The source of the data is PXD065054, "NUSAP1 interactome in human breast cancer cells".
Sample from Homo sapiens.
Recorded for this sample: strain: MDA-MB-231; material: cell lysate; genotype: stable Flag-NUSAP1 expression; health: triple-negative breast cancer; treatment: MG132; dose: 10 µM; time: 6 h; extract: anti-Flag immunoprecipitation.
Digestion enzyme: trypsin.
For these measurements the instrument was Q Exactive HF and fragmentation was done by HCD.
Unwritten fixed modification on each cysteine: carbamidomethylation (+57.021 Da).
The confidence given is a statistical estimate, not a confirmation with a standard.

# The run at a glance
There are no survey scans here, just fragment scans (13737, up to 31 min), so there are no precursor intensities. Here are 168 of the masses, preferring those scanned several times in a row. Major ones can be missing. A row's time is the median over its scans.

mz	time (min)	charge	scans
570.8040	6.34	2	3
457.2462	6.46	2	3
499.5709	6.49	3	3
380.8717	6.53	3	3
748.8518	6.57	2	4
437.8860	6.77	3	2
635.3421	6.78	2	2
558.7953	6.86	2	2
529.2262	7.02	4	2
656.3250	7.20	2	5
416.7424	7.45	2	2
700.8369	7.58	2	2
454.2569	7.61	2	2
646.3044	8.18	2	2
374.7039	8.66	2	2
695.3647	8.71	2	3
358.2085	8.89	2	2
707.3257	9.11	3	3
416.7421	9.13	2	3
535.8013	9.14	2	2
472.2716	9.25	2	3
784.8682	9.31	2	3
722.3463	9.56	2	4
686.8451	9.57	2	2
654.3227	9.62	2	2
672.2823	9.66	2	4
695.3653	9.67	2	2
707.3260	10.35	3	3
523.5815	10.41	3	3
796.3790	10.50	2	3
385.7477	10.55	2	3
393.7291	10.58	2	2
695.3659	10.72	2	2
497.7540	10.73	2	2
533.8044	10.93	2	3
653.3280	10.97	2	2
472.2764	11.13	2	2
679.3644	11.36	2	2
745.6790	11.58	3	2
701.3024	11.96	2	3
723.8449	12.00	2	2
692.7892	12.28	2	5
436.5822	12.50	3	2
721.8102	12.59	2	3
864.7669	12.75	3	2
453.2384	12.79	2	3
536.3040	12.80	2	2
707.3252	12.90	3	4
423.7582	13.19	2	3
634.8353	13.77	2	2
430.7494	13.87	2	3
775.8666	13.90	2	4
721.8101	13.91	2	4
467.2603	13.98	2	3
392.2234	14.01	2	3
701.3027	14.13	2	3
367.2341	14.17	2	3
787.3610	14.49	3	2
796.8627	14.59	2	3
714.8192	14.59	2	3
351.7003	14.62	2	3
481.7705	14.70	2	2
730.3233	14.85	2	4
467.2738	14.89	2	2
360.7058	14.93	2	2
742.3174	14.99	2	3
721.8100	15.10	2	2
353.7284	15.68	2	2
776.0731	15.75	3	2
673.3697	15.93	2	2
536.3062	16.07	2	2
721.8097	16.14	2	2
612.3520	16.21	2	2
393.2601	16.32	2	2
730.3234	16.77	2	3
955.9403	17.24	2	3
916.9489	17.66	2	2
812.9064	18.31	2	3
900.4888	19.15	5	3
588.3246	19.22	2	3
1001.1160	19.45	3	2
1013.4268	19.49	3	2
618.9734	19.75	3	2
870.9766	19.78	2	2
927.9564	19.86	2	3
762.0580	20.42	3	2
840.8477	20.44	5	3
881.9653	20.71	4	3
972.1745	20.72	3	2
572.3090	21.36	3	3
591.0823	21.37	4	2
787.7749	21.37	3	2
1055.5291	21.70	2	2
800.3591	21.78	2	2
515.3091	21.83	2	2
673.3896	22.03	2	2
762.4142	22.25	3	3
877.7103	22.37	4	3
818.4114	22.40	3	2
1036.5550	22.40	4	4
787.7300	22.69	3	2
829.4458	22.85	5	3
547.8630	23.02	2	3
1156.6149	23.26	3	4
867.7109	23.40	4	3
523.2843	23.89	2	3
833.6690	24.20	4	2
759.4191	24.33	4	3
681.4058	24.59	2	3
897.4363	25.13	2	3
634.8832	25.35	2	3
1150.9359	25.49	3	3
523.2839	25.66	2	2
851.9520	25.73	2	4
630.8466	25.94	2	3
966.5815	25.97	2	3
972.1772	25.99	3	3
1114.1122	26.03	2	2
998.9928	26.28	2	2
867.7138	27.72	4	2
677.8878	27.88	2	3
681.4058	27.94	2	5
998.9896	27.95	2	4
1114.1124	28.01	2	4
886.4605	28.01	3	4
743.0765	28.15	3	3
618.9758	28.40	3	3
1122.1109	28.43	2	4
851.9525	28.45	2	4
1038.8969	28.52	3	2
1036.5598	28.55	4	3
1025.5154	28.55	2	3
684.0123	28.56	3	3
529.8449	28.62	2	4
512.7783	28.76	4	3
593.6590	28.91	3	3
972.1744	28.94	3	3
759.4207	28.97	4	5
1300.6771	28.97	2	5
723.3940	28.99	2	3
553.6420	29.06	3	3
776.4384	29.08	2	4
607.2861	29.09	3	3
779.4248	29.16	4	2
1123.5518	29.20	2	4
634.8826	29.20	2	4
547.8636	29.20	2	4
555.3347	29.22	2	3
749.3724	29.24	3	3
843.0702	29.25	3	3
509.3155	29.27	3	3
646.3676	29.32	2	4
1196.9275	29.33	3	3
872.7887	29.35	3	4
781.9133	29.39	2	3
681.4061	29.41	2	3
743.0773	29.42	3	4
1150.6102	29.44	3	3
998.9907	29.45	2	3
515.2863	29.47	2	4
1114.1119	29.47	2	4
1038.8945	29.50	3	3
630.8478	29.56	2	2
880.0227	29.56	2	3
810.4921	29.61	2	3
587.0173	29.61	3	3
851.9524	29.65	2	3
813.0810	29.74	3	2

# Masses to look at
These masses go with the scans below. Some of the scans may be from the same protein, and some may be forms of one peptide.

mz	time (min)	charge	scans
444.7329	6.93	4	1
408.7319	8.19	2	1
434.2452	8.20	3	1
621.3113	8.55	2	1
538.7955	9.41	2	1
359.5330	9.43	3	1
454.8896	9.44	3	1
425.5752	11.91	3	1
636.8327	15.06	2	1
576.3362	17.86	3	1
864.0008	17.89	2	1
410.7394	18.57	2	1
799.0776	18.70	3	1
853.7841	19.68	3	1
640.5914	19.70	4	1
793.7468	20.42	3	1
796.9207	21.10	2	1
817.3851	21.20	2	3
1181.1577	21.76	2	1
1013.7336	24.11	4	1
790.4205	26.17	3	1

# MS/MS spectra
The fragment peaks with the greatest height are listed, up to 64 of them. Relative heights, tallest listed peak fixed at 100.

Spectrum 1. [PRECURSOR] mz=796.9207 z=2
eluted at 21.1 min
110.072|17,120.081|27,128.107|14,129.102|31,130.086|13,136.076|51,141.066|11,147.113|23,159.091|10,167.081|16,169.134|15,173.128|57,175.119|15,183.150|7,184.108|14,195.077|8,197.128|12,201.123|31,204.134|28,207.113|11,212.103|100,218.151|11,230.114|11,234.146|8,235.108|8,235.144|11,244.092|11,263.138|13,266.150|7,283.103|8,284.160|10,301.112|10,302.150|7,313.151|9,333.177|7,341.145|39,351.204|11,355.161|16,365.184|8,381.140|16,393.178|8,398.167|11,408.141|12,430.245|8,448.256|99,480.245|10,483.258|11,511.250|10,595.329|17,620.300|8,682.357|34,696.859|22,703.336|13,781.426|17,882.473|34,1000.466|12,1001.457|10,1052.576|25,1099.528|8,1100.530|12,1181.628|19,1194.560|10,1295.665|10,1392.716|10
Sequences that fit:
1) VTPNEGLTVSFPFGK	99%
Matched peaks: 120.081 imm(F), 129.102 y1-H2O+, 130.086 y1-NH3+, 147.113 y1+, 173.128 a2+, 184.108 int(PN-CO), 201.123 b2+, 204.134 y2+, 207.113 int(SF-CO), 212.103 int(PN), 235.108 int(SF), 244.092 int(NE), 283.103 int(NEG-H2O), 301.112 int(NEG), 302.150 int(PFG), 313.151 int(TPN), 341.145 int(PNE), 351.204 y3+, 398.167 int(PNEG), 430.245 y4-H2O+, 448.256 y4+, 511.250 int(PNEGL), 595.329 y5+, 682.357 y6+, 696.859 y13++, 781.426 y7+, 882.473 y8+, 1052.576 y10+, 1181.628 y11+, 1295.665 y12+, 1392.716 y13+

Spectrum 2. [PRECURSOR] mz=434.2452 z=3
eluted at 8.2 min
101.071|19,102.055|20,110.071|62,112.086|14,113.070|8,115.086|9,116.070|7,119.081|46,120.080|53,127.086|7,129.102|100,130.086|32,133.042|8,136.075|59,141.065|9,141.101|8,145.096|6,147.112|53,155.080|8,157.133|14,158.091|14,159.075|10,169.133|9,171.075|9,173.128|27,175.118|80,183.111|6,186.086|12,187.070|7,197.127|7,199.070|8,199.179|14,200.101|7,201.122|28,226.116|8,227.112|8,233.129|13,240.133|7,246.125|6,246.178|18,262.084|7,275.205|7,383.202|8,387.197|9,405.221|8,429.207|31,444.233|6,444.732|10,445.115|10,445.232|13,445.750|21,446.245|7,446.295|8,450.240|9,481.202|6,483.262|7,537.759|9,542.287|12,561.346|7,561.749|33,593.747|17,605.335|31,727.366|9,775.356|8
Sequences that fit:
1) KNADLNAQTVVK	99%
Matched peaks: 101.071 imm(Q), 113.070 b2-H2O++, 129.102 y1-H2O+, 130.086 y1-NH3+, 147.112 y1+, 173.128 y3++, 226.116 b2-NH3+, 246.178 y2+, 429.207 b4+, 446.295 y4+, 542.287 b5+, 727.366 b7+

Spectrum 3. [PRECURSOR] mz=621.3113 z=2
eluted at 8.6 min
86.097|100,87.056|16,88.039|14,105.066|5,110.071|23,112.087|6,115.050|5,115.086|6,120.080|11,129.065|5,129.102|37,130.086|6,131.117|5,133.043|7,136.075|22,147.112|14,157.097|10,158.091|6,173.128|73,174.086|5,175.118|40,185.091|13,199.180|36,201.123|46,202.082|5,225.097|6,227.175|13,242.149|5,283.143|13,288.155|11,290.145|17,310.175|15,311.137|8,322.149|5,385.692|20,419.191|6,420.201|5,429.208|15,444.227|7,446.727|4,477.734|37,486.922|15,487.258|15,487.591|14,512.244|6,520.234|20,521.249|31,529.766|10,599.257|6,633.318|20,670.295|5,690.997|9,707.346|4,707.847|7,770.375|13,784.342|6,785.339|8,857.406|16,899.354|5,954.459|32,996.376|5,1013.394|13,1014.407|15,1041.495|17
Sequences that fit:
1) SLSPSHLTEDR	99%
Matched peaks: 86.097 imm(L/I), 88.039 imm(D), 110.071 imm(H), 112.087 imm(R-NH3), 157.097 int(SP-CO), 158.091 y1-NH3+, 173.128 a2+, 175.118 y1+, 185.091 int(SP), 201.123 b2+, 225.097 int(SH), 288.155 b3+, 290.145 y2+, 322.149 int(PSH), 385.692 y6++, 419.191 y3+, 420.201 y7-H2O++, 429.208 y7++, 477.734 y8++, 512.244 y9-H2O++, 520.234 y4+, 521.249 y9++, 633.318 y5+, 770.375 y6+, 857.406 y7+, 954.459 y8+, 1041.495 y9+

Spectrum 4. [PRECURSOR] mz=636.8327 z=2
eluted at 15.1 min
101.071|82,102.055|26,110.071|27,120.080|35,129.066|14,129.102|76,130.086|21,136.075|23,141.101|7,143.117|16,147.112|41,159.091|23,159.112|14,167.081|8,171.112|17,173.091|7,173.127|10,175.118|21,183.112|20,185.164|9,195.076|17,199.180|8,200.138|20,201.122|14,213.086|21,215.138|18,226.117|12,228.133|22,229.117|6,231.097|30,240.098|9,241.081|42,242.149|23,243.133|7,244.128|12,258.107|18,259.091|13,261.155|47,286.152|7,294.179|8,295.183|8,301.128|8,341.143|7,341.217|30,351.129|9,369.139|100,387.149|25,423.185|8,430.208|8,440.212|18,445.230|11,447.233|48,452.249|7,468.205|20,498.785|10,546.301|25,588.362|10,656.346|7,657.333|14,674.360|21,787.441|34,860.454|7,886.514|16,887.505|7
Sequences that fit:
1) EEQVIQVWNK	99%
Matched peaks: 101.071 imm(Q), 102.055 a1+, 129.102 y1-H2O+, 130.086 y1-NH3+, 147.112 y1+, 159.091 imm(W), 200.138 int(QV-CO), 228.133 int(QV), 231.097 a2+, 240.098 int(EQ-H2O), 241.081 b2-H2O+, 242.149 int(IQ), 244.128 y2-NH3+, 258.107 int(EQ), 259.091 b2+, 261.155 y2+, 286.152 int(VW), 301.128 int(WN), 341.217 int(QVI), 369.139 b3-H2O+, 387.149 b3+, 430.208 y3-NH3+, 447.233 y3+, 468.205 b4-H2O+, 546.301 y4+, 657.333 y5-NH3+, 674.360 y5+, 787.441 y6+, 886.514 y7+

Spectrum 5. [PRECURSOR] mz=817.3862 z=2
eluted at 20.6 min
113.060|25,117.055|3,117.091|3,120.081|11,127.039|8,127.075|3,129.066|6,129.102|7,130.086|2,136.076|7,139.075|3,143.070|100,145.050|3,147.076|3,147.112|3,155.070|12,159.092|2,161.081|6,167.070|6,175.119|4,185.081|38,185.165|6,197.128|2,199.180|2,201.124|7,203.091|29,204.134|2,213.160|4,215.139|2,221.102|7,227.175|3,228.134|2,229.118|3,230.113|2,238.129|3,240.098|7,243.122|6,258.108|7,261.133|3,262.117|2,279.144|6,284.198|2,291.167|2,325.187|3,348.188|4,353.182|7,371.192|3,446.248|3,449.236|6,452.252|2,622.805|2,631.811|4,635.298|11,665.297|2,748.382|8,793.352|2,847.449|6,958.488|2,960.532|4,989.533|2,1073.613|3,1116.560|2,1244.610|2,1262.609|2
Sequences that fit: no peptide assigned

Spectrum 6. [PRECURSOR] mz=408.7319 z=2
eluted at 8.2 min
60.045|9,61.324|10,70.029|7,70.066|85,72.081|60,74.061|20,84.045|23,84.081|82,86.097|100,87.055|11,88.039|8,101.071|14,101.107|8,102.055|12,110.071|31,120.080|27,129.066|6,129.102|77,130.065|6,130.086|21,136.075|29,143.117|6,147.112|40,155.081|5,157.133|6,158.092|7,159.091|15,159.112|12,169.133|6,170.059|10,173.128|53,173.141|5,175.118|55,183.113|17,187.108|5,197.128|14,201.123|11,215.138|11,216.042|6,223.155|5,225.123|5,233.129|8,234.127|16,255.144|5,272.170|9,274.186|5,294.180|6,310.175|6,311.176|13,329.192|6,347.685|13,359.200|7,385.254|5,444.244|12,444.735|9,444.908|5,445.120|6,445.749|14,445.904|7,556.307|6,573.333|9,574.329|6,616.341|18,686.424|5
Sequences that fit:
1) KGGIEGGAK	65%
Matched peaks: 84.045 imm(E-H2O), 84.081 imm(K-NH3), 86.097 imm(L/I), 101.107 a1+, 102.055 imm(E), 129.102 y1-H2O+, 130.086 y1-NH3+, 147.112 y1+, 201.123 y2-NH3+, 556.307 y6-H2O+, 574.329 y6+

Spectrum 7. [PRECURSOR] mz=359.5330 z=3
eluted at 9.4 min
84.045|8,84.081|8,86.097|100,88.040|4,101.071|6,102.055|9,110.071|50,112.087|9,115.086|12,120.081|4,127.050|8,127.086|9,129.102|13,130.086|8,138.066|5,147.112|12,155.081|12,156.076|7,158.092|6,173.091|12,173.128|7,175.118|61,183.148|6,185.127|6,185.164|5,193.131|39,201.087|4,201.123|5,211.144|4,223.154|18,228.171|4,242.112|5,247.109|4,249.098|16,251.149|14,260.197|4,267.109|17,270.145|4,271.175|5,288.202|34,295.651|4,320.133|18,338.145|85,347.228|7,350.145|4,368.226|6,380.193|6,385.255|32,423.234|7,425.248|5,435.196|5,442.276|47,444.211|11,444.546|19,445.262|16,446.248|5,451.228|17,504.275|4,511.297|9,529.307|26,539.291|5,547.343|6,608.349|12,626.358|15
Sequences that fit:
1) AEHIPSGPLR	99%
Matched peaks: 84.045 imm(E-H2O), 86.097 imm(L/I), 102.055 imm(E), 110.071 imm(H), 112.087 imm(R-NH3), 127.086 int(GP-CO), 155.081 int(GP), 158.092 y1-NH3+, 173.091 a2+, 175.118 y1+, 183.148 int(IP-CO), 193.131 y3++, 201.087 b2+, 211.144 int(IP), 223.154 int(HI-CO), 242.112 int(PSG), 249.098 int(EH-H2O), 251.149 int(HI), 267.109 int(EH), 271.175 y2-NH3+, 288.202 y2+, 320.133 b3-H2O+, 338.145 b3+, 368.226 y3-NH3+, 380.193 int(EHI), 385.255 y3+, 423.234 a4+, 425.248 y4-NH3+, 442.276 y4+, 451.228 b4+, 511.297 y5-H2O+, 529.307 y5+, 608.349 y6-H2O+, 626.358 y6+

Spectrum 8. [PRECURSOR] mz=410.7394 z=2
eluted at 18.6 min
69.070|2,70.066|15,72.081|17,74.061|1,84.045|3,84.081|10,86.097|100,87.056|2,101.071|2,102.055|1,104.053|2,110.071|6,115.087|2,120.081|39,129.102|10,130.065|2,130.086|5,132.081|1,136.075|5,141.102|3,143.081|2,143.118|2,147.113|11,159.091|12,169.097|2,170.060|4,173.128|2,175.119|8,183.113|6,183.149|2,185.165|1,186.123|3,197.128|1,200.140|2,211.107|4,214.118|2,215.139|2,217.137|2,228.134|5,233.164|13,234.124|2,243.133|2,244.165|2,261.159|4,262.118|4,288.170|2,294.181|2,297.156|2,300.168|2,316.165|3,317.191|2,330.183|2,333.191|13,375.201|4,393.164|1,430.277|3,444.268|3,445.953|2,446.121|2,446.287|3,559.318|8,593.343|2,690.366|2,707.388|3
Sequences that fit: unassigned

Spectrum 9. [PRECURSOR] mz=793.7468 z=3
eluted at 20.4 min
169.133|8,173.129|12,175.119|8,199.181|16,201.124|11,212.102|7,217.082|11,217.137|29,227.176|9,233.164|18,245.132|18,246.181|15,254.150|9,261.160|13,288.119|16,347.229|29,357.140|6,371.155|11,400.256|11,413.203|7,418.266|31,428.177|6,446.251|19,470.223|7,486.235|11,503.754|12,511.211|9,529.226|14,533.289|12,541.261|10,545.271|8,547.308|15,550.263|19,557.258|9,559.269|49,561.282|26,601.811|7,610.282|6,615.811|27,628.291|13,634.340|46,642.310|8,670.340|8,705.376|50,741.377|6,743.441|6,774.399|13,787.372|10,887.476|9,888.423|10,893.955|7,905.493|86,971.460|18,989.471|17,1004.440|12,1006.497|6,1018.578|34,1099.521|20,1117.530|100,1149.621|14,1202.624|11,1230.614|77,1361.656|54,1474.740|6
Sequences that fit:
1) IFYHPETTQLMILSASEATVK	99%
Matched peaks: 199.181 int(IL-CO), 201.124 y4-NH3++, 217.082 int(SE), 217.137 int(LM-CO), 227.176 int(IL), 233.164 a2+, 245.132 int(LM), 246.181 y2+, 261.160 b2+, 288.119 int(ASE), 347.229 y3+, 400.256 y4-H2O+, 418.266 y4+, 486.235 b8-H2O++, 533.289 a4+, 547.308 y5+, 550.263 b9-H2O++, 557.258 int(PETTQ), 559.269 b9++, 561.282 b4+, 615.811 b10++, 634.340 y6+, 670.340 int(PETTQL), 705.376 y7+, 774.399 y8-H2O+, 787.372 b6+, 887.476 y9-H2O+, 888.423 b7+, 905.493 y9+, 971.460 b8-H2O+, 989.471 b8+, 1018.578 y10+, 1099.521 b9-H2O+, 1117.530 b9+, 1149.621 y11+, 1202.624 a10+, 1230.614 b10+, 1361.656 b11+, 1474.740 b12+

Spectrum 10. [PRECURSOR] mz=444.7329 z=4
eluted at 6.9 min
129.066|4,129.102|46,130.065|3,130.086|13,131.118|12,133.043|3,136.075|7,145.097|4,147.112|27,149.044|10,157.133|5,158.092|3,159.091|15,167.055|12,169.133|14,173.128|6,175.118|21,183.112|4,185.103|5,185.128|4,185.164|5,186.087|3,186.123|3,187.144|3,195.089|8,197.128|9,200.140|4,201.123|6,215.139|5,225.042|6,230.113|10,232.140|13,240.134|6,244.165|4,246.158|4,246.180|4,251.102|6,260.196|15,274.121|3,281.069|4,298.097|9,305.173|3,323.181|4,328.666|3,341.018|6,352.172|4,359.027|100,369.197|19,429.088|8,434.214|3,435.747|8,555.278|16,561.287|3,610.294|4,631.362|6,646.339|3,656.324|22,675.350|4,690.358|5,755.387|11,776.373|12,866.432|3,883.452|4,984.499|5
Sequences that fit:
1) ICHGKPVTQVTWHGR	99%
Matched peaks: 133.043 imm(C(cam)), 158.092 y1-NH3+, 159.091 imm(W), 175.118 y1+, 185.103 y3++, 232.140 y2+, 274.121 b2+, 323.181 int(HGK), 328.666 y5++, 352.172 y3-NH3+, 369.197 y3+, 555.278 y4+, 656.324 y5+, 755.387 y6+, 866.432 y7-NH3+, 883.452 y7+, 984.499 y8+

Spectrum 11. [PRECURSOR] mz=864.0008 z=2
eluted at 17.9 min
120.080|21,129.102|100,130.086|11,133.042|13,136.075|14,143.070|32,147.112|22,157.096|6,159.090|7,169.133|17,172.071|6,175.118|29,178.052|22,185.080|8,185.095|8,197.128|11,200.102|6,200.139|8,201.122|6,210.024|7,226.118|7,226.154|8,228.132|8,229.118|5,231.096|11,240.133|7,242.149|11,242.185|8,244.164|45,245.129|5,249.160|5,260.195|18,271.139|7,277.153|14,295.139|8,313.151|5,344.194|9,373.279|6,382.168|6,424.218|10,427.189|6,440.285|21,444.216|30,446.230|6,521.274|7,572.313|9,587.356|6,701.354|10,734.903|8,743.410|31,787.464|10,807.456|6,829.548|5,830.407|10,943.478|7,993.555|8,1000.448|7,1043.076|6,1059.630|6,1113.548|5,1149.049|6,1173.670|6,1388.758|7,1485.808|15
Sequences that fit:
1) IKPSQNTETLELLLK	99%
Matched peaks: 129.102 y1-H2O+, 130.086 y1-NH3+, 147.112 y1+, 242.185 b2+, 260.195 y2+, 373.279 y3+, 734.903 y13-NH3++, 743.410 y13++, 807.456 y14++, 1059.630 y9+, 1173.670 y10+, 1388.758 y12+, 1485.808 y13+

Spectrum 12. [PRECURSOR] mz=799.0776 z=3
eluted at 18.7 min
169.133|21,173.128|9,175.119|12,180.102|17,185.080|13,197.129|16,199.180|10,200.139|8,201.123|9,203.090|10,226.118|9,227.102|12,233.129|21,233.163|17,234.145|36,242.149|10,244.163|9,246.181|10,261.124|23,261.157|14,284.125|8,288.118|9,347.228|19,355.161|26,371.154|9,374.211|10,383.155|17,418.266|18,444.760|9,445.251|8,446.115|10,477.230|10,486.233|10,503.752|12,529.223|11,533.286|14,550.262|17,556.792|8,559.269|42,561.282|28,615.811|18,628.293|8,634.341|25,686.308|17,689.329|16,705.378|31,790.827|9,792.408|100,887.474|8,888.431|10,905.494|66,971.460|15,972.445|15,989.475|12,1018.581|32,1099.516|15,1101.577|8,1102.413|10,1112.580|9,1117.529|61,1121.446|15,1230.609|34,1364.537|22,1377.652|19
Against scan 9, this peptide measures about 15.99 Da heavier. Recurring here: scan 9's b10++, y2+, y3+, y4+, y6+, y7+, y9+ and y10+. Shifted by that mass: that scan's b11+ to 1377.652.
Sequences that fit:
1) IFYHPETTQLM[+15.9949]ILSASEATVK	99%
Matched peaks: 201.123 y4-NH3++, 227.102 int(PE), 233.129 int(LM[+15.9949]-CO), 233.163 a2+, 242.149 int(QL), 246.181 y2+, 261.124 int(LM[+15.9949]), 261.157 b2+, 288.118 int(ASE), 347.228 y3+, 374.211 int(LM[+15.9949]I), 418.266 y4+, 486.233 b8-H2O++, 533.286 a4+, 550.262 b9-H2O++, 559.269 b9++, 561.282 b4+, 615.811 b10++, 634.341 y6+, 689.329 b11++, 705.378 y7+, 792.408 y8+, 887.474 y9-H2O+, 888.431 b7+, 905.494 y9+, 971.460 b8-H2O+, 989.475 b8+, 1018.581 y10+, 1099.516 b9-H2O+, 1117.529 b9+, 1230.609 b10+, 1377.652 b11+

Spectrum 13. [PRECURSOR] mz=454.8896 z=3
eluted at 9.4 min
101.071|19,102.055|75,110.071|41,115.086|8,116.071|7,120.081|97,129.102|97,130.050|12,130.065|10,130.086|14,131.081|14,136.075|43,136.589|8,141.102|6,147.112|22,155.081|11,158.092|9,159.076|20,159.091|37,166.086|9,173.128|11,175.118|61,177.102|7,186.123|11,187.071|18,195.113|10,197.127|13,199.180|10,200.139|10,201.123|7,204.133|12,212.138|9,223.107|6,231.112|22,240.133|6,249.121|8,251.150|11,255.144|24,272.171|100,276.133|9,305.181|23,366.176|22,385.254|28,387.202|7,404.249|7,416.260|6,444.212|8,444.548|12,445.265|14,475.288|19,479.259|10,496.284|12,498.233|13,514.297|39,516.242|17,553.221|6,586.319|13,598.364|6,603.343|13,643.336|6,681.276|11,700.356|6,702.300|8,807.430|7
Sequences that fit:
1) EFKEEGEEIPR	99%
Matched peaks: 102.055 a1+, 120.081 imm(F), 136.589 y2++, 158.092 y1-NH3+, 159.076 int(EG-CO), 175.118 y1+, 187.071 int(EG), 249.121 a2+, 255.144 y2-NH3+, 272.171 y2+, 385.254 y3+, 387.202 b3-H2O+, 496.284 y4-H2O+, 514.297 y4+, 516.242 b4-H2O+, 643.336 y5+, 700.356 y6+, 702.300 b6-H2O+

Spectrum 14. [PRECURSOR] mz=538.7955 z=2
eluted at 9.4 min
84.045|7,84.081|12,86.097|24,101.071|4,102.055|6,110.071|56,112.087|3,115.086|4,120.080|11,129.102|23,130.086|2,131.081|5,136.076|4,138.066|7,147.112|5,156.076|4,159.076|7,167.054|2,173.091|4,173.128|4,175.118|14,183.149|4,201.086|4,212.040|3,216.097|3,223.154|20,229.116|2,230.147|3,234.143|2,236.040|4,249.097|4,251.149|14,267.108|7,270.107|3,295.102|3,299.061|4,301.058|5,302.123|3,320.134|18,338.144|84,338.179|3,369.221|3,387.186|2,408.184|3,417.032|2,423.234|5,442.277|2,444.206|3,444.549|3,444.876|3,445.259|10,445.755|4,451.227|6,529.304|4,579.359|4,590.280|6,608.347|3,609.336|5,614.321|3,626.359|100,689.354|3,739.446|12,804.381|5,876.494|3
The same neutral mass as scan 7, in a different charge state and at about the same time. The peaks in common include that scan's b2+, b3+, b4+, y1+, y4+, y5+ and y6+.
Sequences that fit:
1) AEHIPSGPLR	99%
Matched peaks: 84.045 imm(E-H2O), 86.097 imm(L/I), 102.055 imm(E), 110.071 imm(H), 112.087 imm(R-NH3), 173.091 a2+, 175.118 y1+, 201.086 b2+, 223.154 int(HI-CO), 249.097 int(EH-H2O), 251.149 int(HI), 267.108 int(EH), 320.134 b3-H2O+, 338.144 b3+, 423.234 a4+, 442.277 y4+, 451.227 b4+, 529.304 y5+, 608.347 y6-H2O+, 609.336 y6-NH3+, 626.359 y6+, 739.446 y7+, 876.494 y8+

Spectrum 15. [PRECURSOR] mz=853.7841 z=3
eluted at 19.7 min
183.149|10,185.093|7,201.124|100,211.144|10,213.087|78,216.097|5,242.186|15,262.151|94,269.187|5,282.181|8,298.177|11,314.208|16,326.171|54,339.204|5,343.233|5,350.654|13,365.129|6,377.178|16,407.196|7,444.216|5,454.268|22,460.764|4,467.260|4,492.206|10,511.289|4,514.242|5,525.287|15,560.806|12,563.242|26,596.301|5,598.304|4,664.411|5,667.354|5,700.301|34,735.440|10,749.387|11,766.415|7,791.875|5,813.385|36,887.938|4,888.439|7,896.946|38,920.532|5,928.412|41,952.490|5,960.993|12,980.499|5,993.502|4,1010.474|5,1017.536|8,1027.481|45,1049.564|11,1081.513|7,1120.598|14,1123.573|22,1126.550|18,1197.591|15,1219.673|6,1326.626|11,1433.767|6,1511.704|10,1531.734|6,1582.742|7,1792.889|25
Sequences that fit:
1) SLIPDIKPLAGQEAVVDLHADDSR	99%
Matched peaks: 183.149 int(IP-CO), 185.093 int(PD-CO), 201.124 b2+, 211.144 int(IP), 213.087 int(PD), 242.186 int(IK), 262.151 y2+, 282.181 int(PLA), 314.208 b3+, 326.171 int(IPD), 339.204 int(PLAG), 350.654 y6++, 377.178 y3+, 407.196 y7++, 454.268 int(PDIK), 467.260 int(PLAGQ), 492.206 y4+, 514.242 y9++, 563.242 y5+, 596.301 int(PLAGQE), 700.301 y6+, 749.387 y21+++, 791.875 y15++, 813.385 y7+, 887.938 y17-H2O++, 888.439 y17-NH3++, 896.946 y17++, 928.412 y8+, 960.993 y18++, 1017.536 y19++, 1027.481 y9+, 1123.573 y21++, 1126.550 y10+, 1197.591 y11+, 1326.626 y12+, 1511.704 y14+, 1582.742 y15+, 1792.889 y17+

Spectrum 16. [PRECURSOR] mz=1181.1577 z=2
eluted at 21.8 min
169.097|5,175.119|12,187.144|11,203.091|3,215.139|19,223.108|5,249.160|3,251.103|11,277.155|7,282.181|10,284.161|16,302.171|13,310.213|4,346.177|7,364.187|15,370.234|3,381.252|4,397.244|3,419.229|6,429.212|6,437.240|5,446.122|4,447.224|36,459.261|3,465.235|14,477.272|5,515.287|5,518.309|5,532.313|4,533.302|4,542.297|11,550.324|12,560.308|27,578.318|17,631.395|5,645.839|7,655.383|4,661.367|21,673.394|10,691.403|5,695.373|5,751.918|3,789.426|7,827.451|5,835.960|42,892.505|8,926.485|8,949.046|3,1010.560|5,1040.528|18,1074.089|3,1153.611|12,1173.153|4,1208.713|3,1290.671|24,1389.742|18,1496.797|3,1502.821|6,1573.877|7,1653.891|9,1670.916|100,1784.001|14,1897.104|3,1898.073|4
Sequences that fit:
1) TLSYLLPAIVHINHQPFLER	99%
Matched peaks: 169.097 int(PA), 175.119 y1+, 187.144 a2+, 215.139 b2+, 223.108 int(SY-CO), 249.160 int(YL-CO), 251.103 int(SY), 277.155 int(YL), 282.181 int(LPA), 284.161 b3-H2O+, 302.171 b3+, 346.177 int(LSY-H2O), 364.187 int(LSY), 381.252 int(PAIV), 437.240 a4+, 447.224 b4-H2O+, 465.235 b4+, 477.272 int(LSYL), 518.309 int(PAIVH), 550.324 a5+, 560.308 b5-H2O+, 578.318 b5+, 631.395 int(PAIVHI), 645.839 y10++, 661.367 y5+, 673.394 b6-H2O+, 691.403 b6+, 695.373 y11++, 751.918 y12++, 789.426 y6+, 827.451 y14-NH3++, 835.960 y14++, 892.505 y15++, 926.485 y7+, 949.046 y16++, 1040.528 y8+, 1074.089 y18++, 1153.611 y9+, 1208.713 b11+, 1290.671 y10+, 1389.742 y11+, 1502.821 y12+, 1653.891 y14-NH3+, 1670.916 y14+, 1784.001 y15+

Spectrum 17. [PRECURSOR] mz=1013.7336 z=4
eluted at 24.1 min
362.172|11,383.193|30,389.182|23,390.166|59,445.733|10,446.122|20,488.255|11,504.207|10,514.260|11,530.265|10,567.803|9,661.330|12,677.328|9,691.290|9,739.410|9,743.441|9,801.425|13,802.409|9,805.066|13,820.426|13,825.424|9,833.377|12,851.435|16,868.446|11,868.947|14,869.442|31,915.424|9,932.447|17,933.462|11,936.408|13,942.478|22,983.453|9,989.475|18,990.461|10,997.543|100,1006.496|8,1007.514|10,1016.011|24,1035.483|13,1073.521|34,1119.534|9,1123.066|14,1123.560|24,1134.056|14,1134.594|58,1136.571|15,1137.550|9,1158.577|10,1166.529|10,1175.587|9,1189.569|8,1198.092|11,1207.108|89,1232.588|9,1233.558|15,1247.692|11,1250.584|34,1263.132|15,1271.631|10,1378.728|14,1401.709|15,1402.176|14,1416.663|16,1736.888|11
Sequences that fit:
1) LQSGQFGDVGFNPYEPAVDFFSGDVMIHPVTNRPADK	99%
Matched peaks: 362.172 int(VDF), 383.193 int(PAVD), 390.166 int(PYE), 504.207 int(NPYE), 514.260 b5+, 530.265 int(PAVDF), 567.803 y10++, 661.330 b6+, 677.328 int(PAVDFF), 739.410 y13++, 801.425 y7+, 805.066 y22+++, 825.424 y15++, 833.377 b8+, 868.947 y16++, 915.424 b9-NH3+, 932.447 b9+, 933.462 y17-H2O++, 942.478 y17++, 989.475 b10+, 997.543 y9+, 1007.514 y18-NH3++, 1016.011 y18++, 1073.521 y19++, 1123.066 y20++, 1123.560 y20++ isotope, 1134.594 y10+, 1158.577 y21++, 1198.092 y22-H2O++, 1207.108 y22++, 1232.588 b12-H2O+, 1233.558 b12-NH3+, 1247.692 y11+, 1250.584 b12+, 1263.132 y23-NH3++, 1271.631 y23++, 1378.728 y12+, 1401.709 y25++, 1736.888 y16+

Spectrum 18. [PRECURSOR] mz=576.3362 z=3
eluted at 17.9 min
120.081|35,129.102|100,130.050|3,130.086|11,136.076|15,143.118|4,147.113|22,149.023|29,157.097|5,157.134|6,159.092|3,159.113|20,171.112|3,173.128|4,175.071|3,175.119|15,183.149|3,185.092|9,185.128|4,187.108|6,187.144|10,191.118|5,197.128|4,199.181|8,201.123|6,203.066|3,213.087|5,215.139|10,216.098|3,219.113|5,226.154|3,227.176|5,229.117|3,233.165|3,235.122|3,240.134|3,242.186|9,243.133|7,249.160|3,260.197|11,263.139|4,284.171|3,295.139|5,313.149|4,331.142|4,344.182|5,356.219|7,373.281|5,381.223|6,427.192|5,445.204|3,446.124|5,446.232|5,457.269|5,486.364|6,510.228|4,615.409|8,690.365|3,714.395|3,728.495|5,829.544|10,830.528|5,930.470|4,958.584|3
The same neutral mass as scan 11, at another charge and at about the same time. Recurring here: scan 11's b2+, y1+, y2+ and y3+.
Sequences that fit:
1) IKPSQNTETLELLLK	99%
Matched peaks: 129.102 y1-H2O+, 130.086 y1-NH3+, 147.113 y1+, 187.144 y3++, 242.186 b2+, 260.197 y2+, 373.281 y3+, 486.364 y4+, 615.409 y5+, 728.495 y6+, 829.544 y7+, 958.584 y8+

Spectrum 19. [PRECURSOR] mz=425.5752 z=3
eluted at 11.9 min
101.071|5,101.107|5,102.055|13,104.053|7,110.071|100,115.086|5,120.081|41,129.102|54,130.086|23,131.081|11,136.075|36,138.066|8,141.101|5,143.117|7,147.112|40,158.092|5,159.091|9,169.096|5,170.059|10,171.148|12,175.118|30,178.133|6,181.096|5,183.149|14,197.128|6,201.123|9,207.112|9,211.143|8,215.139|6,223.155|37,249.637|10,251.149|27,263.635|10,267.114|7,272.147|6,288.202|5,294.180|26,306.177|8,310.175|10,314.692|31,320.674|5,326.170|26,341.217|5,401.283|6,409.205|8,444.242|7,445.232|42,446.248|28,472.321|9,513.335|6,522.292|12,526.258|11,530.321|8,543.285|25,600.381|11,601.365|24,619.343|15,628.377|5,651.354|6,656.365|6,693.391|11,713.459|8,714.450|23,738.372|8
Sequences that fit:
1) KREEIPLDFK	99%
Matched peaks: 101.107 a1+, 102.055 imm(E), 120.081 imm(F), 129.102 y1-H2O+, 130.086 y1-NH3+, 147.112 y1+, 263.635 b4-NH3++, 272.147 b4++, 294.180 y2+, 310.175 y5++, 326.170 int(PLD), 409.205 y3+, 522.292 y4+, 526.258 b4-NH3+, 543.285 b4+, 619.343 y5+, 628.377 a5+, 656.365 b5+

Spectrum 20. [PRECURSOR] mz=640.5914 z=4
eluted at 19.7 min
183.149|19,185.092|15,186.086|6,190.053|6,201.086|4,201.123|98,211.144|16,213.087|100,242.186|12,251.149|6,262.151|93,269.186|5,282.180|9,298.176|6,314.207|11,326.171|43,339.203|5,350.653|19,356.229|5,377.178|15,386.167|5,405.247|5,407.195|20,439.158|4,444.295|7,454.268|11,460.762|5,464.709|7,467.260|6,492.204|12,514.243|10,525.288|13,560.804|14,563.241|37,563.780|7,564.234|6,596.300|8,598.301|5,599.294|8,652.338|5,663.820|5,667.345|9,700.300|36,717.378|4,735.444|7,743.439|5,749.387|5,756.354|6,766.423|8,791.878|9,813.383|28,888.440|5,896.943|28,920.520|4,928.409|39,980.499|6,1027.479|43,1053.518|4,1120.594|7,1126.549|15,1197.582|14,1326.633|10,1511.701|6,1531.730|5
The same neutral mass as scan 15, in a different charge state and at about the same time. Shared peaks include that scan's y9++, y10+, y11+, y12+, y14+, y15++, y17++ and y21+++.
Sequences that fit:
1) SLIPDIKPLAGQEAVVDLHADDSR	99%
Matched peaks: 183.149 int(IP-CO), 185.092 int(PD-CO), 186.086 int(GQ), 201.086 int(EA), 201.123 b2+, 211.144 int(IP), 213.087 int(PD), 242.186 int(IK), 251.149 int(LH), 262.151 y2+, 282.180 int(PLA), 314.207 b3+, 326.171 int(IPD), 339.203 int(PLAG), 350.653 y6++, 377.178 y3+, 386.167 int(AGQE), 407.195 y7++, 439.158 int(HADD), 454.268 int(PDIK), 464.709 y8++, 467.260 int(PLAGQ), 492.204 y4+, 514.243 y9++, 563.241 y5+, 563.780 y10++, 596.300 int(PLAGQE), 598.301 y17+++, 599.294 y11++, 663.820 y12++, 700.300 y6+, 749.387 y21+++, 756.354 y14++, 791.878 y15++, 813.383 y7+, 888.440 y17-NH3++, 896.943 y17++, 928.409 y8+, 1027.479 y9+, 1126.549 y10+, 1197.582 y11+, 1326.633 y12+, 1511.701 y14+

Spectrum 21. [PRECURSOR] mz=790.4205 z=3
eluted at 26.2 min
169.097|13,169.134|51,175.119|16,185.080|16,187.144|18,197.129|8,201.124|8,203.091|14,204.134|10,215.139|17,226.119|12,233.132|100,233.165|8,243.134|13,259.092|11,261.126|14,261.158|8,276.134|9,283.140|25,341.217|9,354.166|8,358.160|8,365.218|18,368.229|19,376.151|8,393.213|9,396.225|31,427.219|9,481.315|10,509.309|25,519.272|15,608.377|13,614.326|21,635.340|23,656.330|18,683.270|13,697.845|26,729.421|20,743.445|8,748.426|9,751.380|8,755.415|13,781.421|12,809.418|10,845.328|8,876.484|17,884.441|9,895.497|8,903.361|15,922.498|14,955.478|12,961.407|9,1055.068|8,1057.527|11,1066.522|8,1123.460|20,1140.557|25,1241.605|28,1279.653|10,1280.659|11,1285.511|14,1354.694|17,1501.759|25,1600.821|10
Sequences that fit:
1) M[+15.9949]LPAGGILVFLTGQAEVHALCR	99%
Matched peaks: 175.119 y1+, 197.129 b2-CH4SO+, 226.119 int(PAG), 233.132 a2+, 261.126 b2+, 283.140 int(PAGG), 341.217 int(GGIL), 365.218 b4-CH4SO+, 396.225 int(PAGGI), 509.309 int(PAGGIL), 519.272 y4+, 656.330 y5+, 751.380 y13++, 884.441 y7+, 955.478 y8+, 1055.068 y20++, 1140.557 y10+, 1241.605 y11+, 1354.694 y12+, 1501.759 y13+, 1600.821 y14+

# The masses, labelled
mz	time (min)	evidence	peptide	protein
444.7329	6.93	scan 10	ICHGKPVTQVTWHGR	BOP1
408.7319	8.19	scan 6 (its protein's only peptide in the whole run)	KGGIEGGAK (uncertain)	C7orf25, if the peptide is right (rests on one peptide)
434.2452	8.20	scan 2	KNADLNAQTVVK	PRRC2C
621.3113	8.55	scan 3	SLSPSHLTEDR	ZC3H13
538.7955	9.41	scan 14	AEHIPSGPLR	PRRC2C
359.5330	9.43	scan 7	AEHIPSGPLR	PRRC2C
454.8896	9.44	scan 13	EFKEEGEEIPR	ACIN1
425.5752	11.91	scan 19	KREEIPLDFK	MPHOSPH8
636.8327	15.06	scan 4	EEQVIQVWNK	PRRC2C
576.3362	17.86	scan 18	IKPSQNTETLELLLK	MTPAP (or a close relative)
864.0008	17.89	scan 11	IKPSQNTETLELLLK	MTPAP (or a close relative)
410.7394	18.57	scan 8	unlabelled	-
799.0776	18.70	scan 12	IFYHPETTQLM[+15.9949]ILSASEATVK	FXR1
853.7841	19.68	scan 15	SLIPDIKPLAGQEAVVDLHADDSR	ACIN1
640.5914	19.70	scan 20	SLIPDIKPLAGQEAVVDLHADDSR	ACIN1
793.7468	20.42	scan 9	IFYHPETTQLMILSASEATVK	FXR1
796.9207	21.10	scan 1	VTPNEGLTVSFPFGK	PDCD11
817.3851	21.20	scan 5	unlabelled	-
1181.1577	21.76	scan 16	TLSYLLPAIVHINHQPFLER	DDX5
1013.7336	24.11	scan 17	LQSGQFGDVGFNPYEPAVDFFSGDVMIHPVTNRPADK	BOP1
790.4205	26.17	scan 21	M[+15.9949]LPAGGILVFLTGQAEVHALCR	DHX37

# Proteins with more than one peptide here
- Scans 2, 4, 7 and 14: 3 peptides of Protein PRRC2C (PRRC2C, Q9Y520). These scans cover residues 1228-1237, 1515-1526 and 1702-1711 of its 2896 residues.
- Scans 10 and 17: 2 peptides of Ribosome biogenesis protein BOP1 (BOP1, Q14137). These scans cover residues 207-243 and 531-545 of its 746 residues.
- Scans 13, 15 and 20: 2 peptides of Apoptotic chromatin condensation inducer in the nucleus (ACIN1, Q9UKV3). These scans cover residues 303-313 and 873-896 of its 1341 residues.